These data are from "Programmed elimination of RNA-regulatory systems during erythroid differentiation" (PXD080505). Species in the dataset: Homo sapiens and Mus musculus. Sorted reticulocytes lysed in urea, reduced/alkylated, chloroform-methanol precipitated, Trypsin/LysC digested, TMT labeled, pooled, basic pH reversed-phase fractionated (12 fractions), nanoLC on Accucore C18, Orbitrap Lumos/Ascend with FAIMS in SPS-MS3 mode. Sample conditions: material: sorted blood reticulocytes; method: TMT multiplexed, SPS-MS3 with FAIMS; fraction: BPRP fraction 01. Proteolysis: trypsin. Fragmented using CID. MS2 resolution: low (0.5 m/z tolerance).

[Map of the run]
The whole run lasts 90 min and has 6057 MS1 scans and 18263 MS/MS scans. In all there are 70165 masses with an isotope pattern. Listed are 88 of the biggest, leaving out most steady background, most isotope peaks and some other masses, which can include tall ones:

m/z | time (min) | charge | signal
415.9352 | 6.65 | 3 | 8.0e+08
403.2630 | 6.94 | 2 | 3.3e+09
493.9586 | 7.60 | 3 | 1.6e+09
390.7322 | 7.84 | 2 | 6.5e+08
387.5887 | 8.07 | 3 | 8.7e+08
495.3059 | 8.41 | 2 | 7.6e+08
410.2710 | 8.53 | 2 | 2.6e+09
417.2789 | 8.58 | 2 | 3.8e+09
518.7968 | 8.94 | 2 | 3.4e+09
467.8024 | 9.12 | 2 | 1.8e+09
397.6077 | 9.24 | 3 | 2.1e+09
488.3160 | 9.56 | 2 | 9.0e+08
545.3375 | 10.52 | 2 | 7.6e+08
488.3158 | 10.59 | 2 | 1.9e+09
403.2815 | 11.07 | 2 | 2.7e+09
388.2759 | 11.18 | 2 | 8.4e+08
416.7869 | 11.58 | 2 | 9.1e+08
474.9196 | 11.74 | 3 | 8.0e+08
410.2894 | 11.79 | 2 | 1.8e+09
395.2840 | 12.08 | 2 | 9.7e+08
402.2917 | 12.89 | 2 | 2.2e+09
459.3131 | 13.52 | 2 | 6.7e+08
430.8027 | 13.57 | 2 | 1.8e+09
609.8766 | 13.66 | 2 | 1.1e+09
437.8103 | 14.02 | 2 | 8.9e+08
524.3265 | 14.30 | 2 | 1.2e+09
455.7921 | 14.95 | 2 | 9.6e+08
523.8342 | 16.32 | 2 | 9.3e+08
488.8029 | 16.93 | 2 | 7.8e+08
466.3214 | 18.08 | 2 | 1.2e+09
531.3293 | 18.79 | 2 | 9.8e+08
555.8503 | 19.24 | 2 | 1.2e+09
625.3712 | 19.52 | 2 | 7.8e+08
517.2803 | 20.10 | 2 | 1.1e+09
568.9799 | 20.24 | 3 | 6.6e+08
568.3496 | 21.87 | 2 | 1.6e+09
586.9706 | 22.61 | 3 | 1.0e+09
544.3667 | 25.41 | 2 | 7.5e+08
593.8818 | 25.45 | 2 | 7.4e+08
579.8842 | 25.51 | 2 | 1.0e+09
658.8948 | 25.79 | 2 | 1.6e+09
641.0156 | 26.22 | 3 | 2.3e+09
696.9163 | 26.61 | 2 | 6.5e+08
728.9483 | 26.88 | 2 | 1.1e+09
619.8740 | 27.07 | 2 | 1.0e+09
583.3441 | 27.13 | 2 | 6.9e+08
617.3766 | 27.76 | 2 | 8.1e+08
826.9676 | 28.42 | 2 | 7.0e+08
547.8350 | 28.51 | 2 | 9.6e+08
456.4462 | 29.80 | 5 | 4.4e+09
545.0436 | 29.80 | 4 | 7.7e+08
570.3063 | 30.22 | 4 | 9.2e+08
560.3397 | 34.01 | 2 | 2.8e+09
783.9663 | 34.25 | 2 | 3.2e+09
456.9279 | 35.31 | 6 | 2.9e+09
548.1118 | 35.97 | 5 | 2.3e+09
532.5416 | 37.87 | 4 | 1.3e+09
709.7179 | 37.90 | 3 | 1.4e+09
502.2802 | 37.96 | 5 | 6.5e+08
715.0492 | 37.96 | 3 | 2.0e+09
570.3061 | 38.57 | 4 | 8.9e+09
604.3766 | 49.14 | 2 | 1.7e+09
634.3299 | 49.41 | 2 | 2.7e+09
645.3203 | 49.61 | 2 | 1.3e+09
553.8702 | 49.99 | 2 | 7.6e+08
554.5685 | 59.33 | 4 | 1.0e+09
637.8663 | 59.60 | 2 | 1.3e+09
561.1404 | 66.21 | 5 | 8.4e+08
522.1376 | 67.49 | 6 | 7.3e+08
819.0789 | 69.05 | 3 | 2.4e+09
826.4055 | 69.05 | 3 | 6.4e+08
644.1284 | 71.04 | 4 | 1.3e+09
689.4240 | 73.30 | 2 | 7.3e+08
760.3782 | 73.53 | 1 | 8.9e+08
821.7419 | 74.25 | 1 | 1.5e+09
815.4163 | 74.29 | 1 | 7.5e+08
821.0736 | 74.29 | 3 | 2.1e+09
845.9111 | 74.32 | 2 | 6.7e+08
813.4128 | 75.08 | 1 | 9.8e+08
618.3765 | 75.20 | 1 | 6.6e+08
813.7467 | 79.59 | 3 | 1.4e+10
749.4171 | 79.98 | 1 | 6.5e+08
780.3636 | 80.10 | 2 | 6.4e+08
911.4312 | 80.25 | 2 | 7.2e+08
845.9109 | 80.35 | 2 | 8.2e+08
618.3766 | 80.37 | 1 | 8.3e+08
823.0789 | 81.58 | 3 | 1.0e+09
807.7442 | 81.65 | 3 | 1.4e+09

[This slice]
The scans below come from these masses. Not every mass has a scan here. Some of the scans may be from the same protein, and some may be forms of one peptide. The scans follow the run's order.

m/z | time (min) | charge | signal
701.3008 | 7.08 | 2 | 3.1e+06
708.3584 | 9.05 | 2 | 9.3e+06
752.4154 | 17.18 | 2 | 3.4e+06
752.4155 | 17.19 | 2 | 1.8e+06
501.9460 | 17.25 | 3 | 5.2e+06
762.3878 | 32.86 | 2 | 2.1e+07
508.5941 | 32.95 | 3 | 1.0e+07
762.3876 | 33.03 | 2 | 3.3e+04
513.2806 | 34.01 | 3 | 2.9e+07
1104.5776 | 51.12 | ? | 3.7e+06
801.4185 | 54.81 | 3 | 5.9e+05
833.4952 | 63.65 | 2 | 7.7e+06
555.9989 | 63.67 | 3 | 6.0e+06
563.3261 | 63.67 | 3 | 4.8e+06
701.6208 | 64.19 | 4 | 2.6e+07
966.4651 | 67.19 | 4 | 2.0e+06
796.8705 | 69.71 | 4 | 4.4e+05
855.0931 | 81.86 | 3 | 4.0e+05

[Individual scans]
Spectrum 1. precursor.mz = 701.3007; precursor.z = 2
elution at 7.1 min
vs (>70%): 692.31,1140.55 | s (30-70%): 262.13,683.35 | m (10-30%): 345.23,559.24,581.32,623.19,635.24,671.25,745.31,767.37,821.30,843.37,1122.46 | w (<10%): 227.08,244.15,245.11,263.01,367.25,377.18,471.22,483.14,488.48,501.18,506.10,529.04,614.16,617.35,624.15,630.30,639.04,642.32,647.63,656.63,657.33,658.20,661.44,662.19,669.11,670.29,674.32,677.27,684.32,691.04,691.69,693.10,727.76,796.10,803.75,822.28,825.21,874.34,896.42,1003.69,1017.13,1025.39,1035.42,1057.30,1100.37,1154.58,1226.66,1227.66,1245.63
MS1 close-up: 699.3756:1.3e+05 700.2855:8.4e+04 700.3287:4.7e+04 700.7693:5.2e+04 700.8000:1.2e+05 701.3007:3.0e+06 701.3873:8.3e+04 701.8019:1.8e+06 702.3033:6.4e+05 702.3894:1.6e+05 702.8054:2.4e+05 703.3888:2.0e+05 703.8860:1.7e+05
Peptide candidates: unassigned

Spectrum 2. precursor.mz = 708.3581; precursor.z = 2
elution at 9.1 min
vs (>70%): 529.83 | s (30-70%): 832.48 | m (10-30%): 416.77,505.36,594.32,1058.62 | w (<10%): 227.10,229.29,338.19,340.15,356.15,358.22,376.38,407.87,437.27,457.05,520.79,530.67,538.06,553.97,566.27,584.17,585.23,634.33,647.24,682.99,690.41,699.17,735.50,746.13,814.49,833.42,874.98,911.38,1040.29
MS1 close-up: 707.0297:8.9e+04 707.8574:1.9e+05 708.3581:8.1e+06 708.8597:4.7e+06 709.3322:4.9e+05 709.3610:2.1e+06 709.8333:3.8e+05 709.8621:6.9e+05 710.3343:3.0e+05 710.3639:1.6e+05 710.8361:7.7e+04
Peptide candidates:
  EVEPEPTEEK[TMT6plex], 99%
Protein: Eukaryotic translation initiation factor 2 subunit 2 (Eif2s2, Q99L45)
Ion assignments:
| m/z | ion |
|---|---|
| 358.22 | b3 |
| 376.38 | y1 |
| 416.77 | y5 2+ |
| 505.36 | y2 |
| 529.83 | y7 2+ |
| 566.27 | b5-H2O |
| 584.17 | b5 |
| 585.23 | y8-H2O 2+ |
| 594.32 | y8 2+ |
| 634.33 | y3 |
| 832.48 | y5 |
| 833.42 | y5 isotope |
| 911.38 | b8 |
| 1040.29 | b9 |
| 1058.62 | y7 |

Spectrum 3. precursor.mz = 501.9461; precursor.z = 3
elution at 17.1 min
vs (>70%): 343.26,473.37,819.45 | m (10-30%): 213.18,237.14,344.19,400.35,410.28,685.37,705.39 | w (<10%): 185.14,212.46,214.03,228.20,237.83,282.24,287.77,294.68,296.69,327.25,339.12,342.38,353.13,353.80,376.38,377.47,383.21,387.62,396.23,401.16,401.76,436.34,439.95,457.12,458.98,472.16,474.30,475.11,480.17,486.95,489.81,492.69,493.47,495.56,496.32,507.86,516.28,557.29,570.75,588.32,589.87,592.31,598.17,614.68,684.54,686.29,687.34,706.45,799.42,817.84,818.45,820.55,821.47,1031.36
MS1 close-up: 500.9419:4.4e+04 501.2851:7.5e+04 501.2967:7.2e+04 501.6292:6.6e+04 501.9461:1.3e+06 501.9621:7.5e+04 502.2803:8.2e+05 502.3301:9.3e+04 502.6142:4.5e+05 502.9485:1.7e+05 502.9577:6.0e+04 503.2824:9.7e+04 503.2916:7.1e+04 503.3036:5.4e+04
Peptide candidates:
  [TMT6plex]-M[Oxidation]QSLNPDPK[TMT6plex], 99%
Protein: Mitoferrin-1 (Slc25a37, Q920G8)
Ion assignments:
| m/z | ion |
|---|---|
| 237.14 | y2 2+ |
| 343.26 | y4 2+ |
| 353.13 | b4 2+ |
| 376.38 | y1 |
| 400.35 | y5 2+ |
| 410.28 | b5 2+ |
| 458.98 | b6 2+ |
| 473.37 | y2 |
| 474.30 | y2 isotope |
| 516.28 | b7 2+ |
| 588.32 | y3 |
| 592.31 | b3 |
| 685.37 | y4 |
| 686.29 | y4 isotope |
| 705.39 | b4 |
| 706.45 | b4 isotope |
| 799.42 | y5 |
| 819.45 | b5 |
| 820.55 | b5 isotope |

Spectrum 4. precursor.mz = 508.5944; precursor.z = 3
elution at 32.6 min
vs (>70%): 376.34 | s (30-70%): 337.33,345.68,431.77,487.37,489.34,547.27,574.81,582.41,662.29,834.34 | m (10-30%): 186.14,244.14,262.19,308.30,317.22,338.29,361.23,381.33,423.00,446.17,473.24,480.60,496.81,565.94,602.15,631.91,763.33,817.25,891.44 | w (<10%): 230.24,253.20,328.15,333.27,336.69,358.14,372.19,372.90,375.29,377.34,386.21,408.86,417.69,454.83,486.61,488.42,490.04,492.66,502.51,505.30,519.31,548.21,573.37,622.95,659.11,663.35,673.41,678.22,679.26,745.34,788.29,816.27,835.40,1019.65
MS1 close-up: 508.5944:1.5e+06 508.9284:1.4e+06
Peptide candidates:
  FNVWDTAGQEK[TMT6plex], 99%
Protein: GTP-binding nuclear protein Ran (Ran, P62827) (or a close relative)
Ion assignments:
| m/z | ion |
|---|---|
| 244.14 | b2-H2O |
| 253.20 | y2 2+ |
| 262.19 | b2 |
| 317.22 | y3 2+ |
| 333.27 | a3 |
| 345.68 | y4 2+ |
| 361.23 | b3 |
| 372.19 | y5-H2O 2+ |
| 376.34 | y1 |
| 377.34 | y1 isotope |
| 381.33 | y5 2+ |
| 408.86 | b7-H2O 2+ |
| 417.69 | b7 2+ |
| 423.00 | y6-H2O 2+ |
| 431.77 | y6 2+ |
| 446.17 | b8 2+ |
| 487.37 | y2-H2O |
| 488.42 | y2-H2O isotope |
| 489.34 | y7 2+ |
| 505.30 | y2 |
| 519.31 | a4 |
| 547.27 | b4 |
| 548.21 | b4 isotope |
| 565.94 | b10-H2O 2+ |
| 573.37 | y8-H2O 2+ |
| 574.81 | b10 2+ |
| 582.41 | y8 2+ |
| 622.95 | y9-H2O 2+ |
| 631.91 | y9 2+ |
| 662.29 | b5 |
| 663.35 | b5 isotope |
| 673.41 | y4-NH3 |
| 745.34 | b6-H2O |
| 763.33 | b6 |
| 834.34 | b7 |
| 835.40 | b7 isotope |
| 891.44 | b8 |

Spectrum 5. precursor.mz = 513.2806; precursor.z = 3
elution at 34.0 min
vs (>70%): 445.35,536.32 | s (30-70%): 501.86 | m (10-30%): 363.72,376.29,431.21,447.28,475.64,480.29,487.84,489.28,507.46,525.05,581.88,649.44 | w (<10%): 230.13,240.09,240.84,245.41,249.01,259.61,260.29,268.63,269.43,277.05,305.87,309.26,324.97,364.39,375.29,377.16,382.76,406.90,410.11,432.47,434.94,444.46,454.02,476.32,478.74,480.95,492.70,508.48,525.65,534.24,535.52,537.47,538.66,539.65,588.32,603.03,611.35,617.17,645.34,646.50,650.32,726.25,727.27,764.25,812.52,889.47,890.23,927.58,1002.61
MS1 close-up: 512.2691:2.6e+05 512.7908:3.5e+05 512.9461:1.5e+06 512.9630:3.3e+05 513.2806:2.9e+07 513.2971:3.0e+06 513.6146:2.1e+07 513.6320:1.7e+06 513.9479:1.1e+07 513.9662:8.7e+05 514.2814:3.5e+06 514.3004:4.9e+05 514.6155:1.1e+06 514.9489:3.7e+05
Peptide candidates:
  [TMT6plex]-IHMDYIC[Carbamidomethyl]K[TMT6plex], 99%
Protein: Zinc finger CCCH-type antiviral protein 1 (Zc3hav1, Q3UPF5)
Ion assignments:
| m/z | ion |
|---|---|
| 268.63 | y2 2+ |
| 363.72 | b4 2+ |
| 376.29 | y1 |
| 377.16 | y1 isotope |
| 406.90 | y4 2+ |
| 445.35 | b5 2+ |
| 480.29 | b2 |
| 501.86 | b6 2+ |
| 507.46 | prec-H2O 3+ |
| 536.32 | y2 |
| 537.47 | y2 isotope |
| 581.88 | b7 2+ |
| 611.35 | b3 |
| 649.44 | y3 |
| 650.32 | y3 isotope |
| 726.25 | b4 |
| 727.27 | b4 isotope |
| 812.52 | y4 |
| 889.47 | b5 |
| 927.58 | y5 |
| 1002.61 | b6 |

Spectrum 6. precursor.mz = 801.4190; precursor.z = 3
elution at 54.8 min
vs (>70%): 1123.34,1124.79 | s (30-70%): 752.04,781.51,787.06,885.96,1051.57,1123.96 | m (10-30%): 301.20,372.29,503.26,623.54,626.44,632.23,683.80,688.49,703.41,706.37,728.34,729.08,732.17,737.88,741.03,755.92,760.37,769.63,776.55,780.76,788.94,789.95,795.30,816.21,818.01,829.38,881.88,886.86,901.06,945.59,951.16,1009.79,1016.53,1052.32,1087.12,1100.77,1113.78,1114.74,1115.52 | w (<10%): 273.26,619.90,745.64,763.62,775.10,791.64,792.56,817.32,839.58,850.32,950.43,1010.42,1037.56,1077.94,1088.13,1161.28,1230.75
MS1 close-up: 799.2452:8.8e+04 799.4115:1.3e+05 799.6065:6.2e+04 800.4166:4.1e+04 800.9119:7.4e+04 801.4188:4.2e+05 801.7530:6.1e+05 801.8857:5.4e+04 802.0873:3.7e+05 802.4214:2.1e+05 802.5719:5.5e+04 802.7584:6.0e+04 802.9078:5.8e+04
Peptide candidates: none found

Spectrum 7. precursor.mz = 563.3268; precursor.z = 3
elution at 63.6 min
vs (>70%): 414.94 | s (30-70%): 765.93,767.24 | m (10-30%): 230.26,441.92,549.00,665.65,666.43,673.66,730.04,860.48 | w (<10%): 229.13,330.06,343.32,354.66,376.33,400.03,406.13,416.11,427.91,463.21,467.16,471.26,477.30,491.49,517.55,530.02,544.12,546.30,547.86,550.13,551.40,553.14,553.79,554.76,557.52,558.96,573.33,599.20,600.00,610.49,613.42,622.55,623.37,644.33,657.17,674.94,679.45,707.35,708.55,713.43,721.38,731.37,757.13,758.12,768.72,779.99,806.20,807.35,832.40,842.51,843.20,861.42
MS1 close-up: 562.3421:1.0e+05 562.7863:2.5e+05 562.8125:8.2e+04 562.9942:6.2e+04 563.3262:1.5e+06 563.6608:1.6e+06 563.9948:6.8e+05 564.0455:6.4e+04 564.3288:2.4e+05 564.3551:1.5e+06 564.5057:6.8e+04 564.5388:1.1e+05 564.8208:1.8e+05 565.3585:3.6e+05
Peptide candidates:
  [TMT6plex]-ITVTSEVPFSK[TMT6plex] with a sodium ion in place of a proton (+21.982 Da); the site is not settled, 40%
Protein: Large ribosomal subunit protein eL22 (Rpl22, P67984), if the peptide is right
Ion assignments:
| m/z | ion |
|---|---|
| 343.32 | b1 |
| 376.33 | y1 |
| 441.92 | b6 2+ |
| 463.21 | y2 |
| 557.52 | prec-H2O 3+ |
| 644.33 | b4 |
| 673.66 | y10 2+ |
| 707.35 | y4 |
| 708.55 | y4 isotope |

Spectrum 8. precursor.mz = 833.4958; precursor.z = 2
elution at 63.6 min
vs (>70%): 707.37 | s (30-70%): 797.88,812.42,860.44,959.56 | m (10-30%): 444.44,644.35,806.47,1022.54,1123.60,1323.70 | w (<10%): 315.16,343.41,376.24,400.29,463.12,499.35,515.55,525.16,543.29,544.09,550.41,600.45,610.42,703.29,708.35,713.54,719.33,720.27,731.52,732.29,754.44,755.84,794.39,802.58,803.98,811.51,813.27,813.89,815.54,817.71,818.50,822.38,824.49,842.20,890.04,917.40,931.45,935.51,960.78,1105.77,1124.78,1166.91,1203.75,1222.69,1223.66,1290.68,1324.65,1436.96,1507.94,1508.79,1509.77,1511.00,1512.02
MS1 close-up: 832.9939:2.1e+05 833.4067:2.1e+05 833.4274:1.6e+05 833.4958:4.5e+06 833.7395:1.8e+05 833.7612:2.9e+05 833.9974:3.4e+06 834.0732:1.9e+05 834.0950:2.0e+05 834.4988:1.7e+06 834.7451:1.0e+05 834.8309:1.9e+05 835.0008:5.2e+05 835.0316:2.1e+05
Peptide candidates:
  [TMT6plex]-ITVTSEVPFSK[TMT6plex], 99%
Protein: Large ribosomal subunit protein eL22 (Rpl22, P67984)
Ion assignments:
| m/z | ion |
|---|---|
| 315.16 | a1 |
| 376.24 | y1 |
| 444.44 | b2 |
| 543.29 | b3 |
| 610.42 | y3 |
| 644.35 | b4 |
| 707.37 | y4 |
| 708.35 | y4 isotope |
| 713.54 | b5-H2O |
| 731.52 | b5 |
| 806.47 | y5 |
| 824.49 | prec-H2O 2+ |
| 860.44 | b6 |
| 935.51 | y6 |
| 959.56 | b7 |
| 1022.54 | y7 |
| 1123.60 | y8 |
| 1124.78 | y8 isotope |
| 1203.75 | b9 |
| 1222.69 | y9 |
| 1223.66 | y9 isotope |
| 1290.68 | b10 |
| 1323.70 | y10 |
| 1324.65 | y10 isotope |

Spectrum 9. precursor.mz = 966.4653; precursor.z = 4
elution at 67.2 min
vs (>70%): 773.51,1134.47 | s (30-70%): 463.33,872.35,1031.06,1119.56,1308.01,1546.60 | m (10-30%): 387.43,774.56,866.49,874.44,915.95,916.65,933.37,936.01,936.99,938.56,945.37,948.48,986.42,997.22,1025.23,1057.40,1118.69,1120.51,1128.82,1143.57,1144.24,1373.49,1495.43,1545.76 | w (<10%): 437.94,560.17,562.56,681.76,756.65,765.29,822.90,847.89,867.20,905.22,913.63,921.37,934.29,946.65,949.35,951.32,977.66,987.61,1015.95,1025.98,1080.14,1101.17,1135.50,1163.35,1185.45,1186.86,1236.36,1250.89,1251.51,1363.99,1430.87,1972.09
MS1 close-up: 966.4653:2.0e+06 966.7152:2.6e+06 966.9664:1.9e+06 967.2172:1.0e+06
Peptide candidates:
  [TMT6plex]-YEENPAWPGTSTHNGPNGFSQIMDETPNVSK[TMT6plex], 99%
Protein: Zinc finger CCCH-type antiviral protein 1 (Zc3hav1, Q3UPF5)
Ion assignments:
| m/z | ion |
|---|---|
| 387.43 | y5 2+ |
| 437.94 | y6 2+ |
| 463.33 | y2 |
| 562.56 | y3 |
| 765.29 | b4 |
| 773.51 | y5 |
| 774.56 | y5 isotope |
| 874.44 | y6 |
| 933.37 | b6 |
| 934.29 | b6 isotope |
| 936.01 | b15 2+ |
| 948.48 | y15 2+ |
| 977.66 | y25 3+ |
| 997.22 | y16 2+ |
| 1025.98 | y17 2+ |
| 1118.69 | y8 |
| 1119.56 | b7 |
| 1120.51 | b7 isotope |
| 1143.57 | b19 2+ |
| 1186.86 | b20 2+ |
| 1236.36 | y21-H2O 2+ |
| 1251.51 | b21 2+ |
| 1308.01 | b22 2+ |
| 1373.49 | b23 2+ |
| 1430.87 | b24 2+ |
| 1495.43 | b25 2+ |
| 1545.76 | b26 2+ or b12-NH3 |

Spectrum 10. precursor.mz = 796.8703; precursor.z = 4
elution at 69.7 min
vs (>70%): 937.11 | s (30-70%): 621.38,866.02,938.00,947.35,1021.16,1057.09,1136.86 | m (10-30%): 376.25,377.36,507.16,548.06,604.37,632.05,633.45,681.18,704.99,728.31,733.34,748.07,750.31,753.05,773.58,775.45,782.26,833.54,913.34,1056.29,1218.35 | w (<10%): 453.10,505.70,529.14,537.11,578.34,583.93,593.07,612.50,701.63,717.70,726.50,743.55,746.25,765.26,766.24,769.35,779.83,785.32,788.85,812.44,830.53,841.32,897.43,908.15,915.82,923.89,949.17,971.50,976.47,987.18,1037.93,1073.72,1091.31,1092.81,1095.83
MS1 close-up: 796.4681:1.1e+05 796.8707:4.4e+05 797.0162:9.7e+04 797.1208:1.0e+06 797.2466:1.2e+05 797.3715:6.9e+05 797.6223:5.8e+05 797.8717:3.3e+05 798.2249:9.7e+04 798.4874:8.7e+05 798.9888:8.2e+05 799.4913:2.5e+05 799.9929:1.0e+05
Peptide candidates:
  [TMT6plex]-GLNVM[Oxidation]M[Oxidation]MGAGPAHAMYFAC[Carbamidomethyl]YENMK[TMT6plex], 40%
  [TMT6plex]-GLNVM[Oxidation]MM[Oxidation]GAGPAHAMYFAC[Carbamidomethyl]YENMK[TMT6plex], 30%
  [TMT6plex]-GLNVMM[Oxidation]M[Oxidation]GAGPAHAMYFAC[Carbamidomethyl]YENMK[TMT6plex], 30%
Positional isomers that this scan does not fully resolve.
Protein: Mitoferrin-1 (Slc25a37, Q920G8)
Ion assignments (best match):
| m/z | ion |
|---|---|
| 376.25 | y1 |
| 507.16 | y2 |
| 583.93 | b9 2+ |
| 604.37 | y3-NH3 |
| 612.50 | b10 2+ |
| 621.38 | y3 |
| 733.34 | y4-NH3 |
| 750.31 | y4 |
| 866.02 | b15 2+ |
| 897.43 | y12 2+ |
| 913.34 | y5 |
| 947.35 | b16 2+ |
| 1021.16 | b17 2+ |
| 1056.29 | b18 2+ or y6-NH3 |
| 1136.86 | b19 2+ |
| 1218.35 | b20 2+ |

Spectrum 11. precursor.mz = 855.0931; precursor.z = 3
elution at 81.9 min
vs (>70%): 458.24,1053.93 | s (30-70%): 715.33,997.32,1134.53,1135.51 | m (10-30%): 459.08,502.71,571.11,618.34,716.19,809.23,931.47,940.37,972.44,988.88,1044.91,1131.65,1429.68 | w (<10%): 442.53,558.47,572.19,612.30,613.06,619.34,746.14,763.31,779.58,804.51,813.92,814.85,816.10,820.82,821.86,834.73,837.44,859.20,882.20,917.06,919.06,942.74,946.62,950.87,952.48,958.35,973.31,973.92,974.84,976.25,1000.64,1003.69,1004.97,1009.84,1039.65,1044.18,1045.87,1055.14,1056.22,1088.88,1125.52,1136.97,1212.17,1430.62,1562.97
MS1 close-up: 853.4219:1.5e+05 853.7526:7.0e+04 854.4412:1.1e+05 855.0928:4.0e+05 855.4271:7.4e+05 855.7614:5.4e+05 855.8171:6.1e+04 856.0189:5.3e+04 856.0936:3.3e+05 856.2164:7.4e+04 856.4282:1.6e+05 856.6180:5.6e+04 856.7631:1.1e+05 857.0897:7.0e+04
Peptide candidates:
  [TMT6plex]-IVGIGYNGMPNGC[Carbamidomethyl]SDDLLPWR, 90%
Protein: Deoxycytidylate deaminase (Dctd, Q8K2D6)
Ion assignments:
| m/z | ion |
|---|---|
| 458.24 | y3 |
| 459.08 | y3 isotope |
| 571.11 | y4 |
| 572.19 | y4 isotope |
| 612.30 | b4 |
| 715.33 | y12 2+ |
| 809.23 | y14 2+ |
| 931.47 | b16-H2O 2+ |
| 940.37 | b16 2+ |
| 946.62 | b7 |
| 997.32 | b17 2+ |
| 1003.69 | b8 |
| 1044.91 | b18-H2O 2+ or b18-NH3 2+ |
| 1053.93 | b18 2+ |
| 1134.53 | b9 |
| 1429.68 | y12 |
| 1430.62 | y12 isotope |

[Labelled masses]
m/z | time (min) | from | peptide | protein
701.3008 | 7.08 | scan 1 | no label | -
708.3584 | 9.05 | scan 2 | EVEPEPTEEK[TMT6plex] | Eif2s2
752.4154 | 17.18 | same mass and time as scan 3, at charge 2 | [TMT6plex]-M[Oxidation]QSLNPDPK[TMT6plex] | Slc25a37
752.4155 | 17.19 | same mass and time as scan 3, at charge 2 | [TMT6plex]-M[Oxidation]QSLNPDPK[TMT6plex] | Slc25a37
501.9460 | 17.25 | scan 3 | [TMT6plex]-M[Oxidation]QSLNPDPK[TMT6plex] | Slc25a37
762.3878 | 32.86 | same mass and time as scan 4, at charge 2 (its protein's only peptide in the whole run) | FNVWDTAGQEK[TMT6plex] | Ran (or a close relative) (rests on one peptide)
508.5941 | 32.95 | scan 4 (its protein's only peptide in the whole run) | FNVWDTAGQEK[TMT6plex] | Ran (or a close relative) (rests on one peptide)
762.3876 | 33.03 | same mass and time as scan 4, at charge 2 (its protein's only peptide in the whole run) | FNVWDTAGQEK[TMT6plex] | Ran (or a close relative) (rests on one peptide)
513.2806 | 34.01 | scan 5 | [TMT6plex]-IHMDYIC[Carbamidomethyl]K[TMT6plex] | Zc3hav1
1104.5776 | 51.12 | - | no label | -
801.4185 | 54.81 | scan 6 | no label | -
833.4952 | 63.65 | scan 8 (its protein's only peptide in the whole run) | [TMT6plex]-ITVTSEVPFSK[TMT6plex] | Rpl22 (rests on one peptide)
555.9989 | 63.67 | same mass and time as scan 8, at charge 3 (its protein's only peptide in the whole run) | [TMT6plex]-ITVTSEVPFSK[TMT6plex] | Rpl22 (rests on one peptide)
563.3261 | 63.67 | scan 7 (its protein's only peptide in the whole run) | [TMT6plex]-ITVTSEVPFSK[TMT6plex] with a sodium ion in place of a proton (+21.982 Da) (unlocalised) (only a guess) | Rpl22, if the peptide is right (rests on one peptide)
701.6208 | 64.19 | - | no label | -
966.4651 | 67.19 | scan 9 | [TMT6plex]-YEENPAWPGTSTHNGPNGFSQIMDETPNVSK[TMT6plex] | Zc3hav1
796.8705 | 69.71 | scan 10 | [TMT6plex]-GLNVM[Oxidation]M[Oxidation]MGAGPAHAMYFAC[Carbamidomethyl]YENMK[TMT6plex] (site uncertain) | Slc25a37
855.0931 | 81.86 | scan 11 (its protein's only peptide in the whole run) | [TMT6plex]-IVGIGYNGMPNGC[Carbamidomethyl]SDDLLPWR | Dctd (rests on one peptide)

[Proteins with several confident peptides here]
- Scans 3 and 10: 2 peptides of Mitoferrin-1 (Slc25a37, Q920G8). These scans cover residues 73-81 and 106-129 of its 338 residues.
- Scans 5 and 9: 2 peptides of Zinc finger CCCH-type antiviral protein 1 (Zc3hav1, Q3UPF5). These scans cover residues 458-488 and 883-890 of its 946 residues.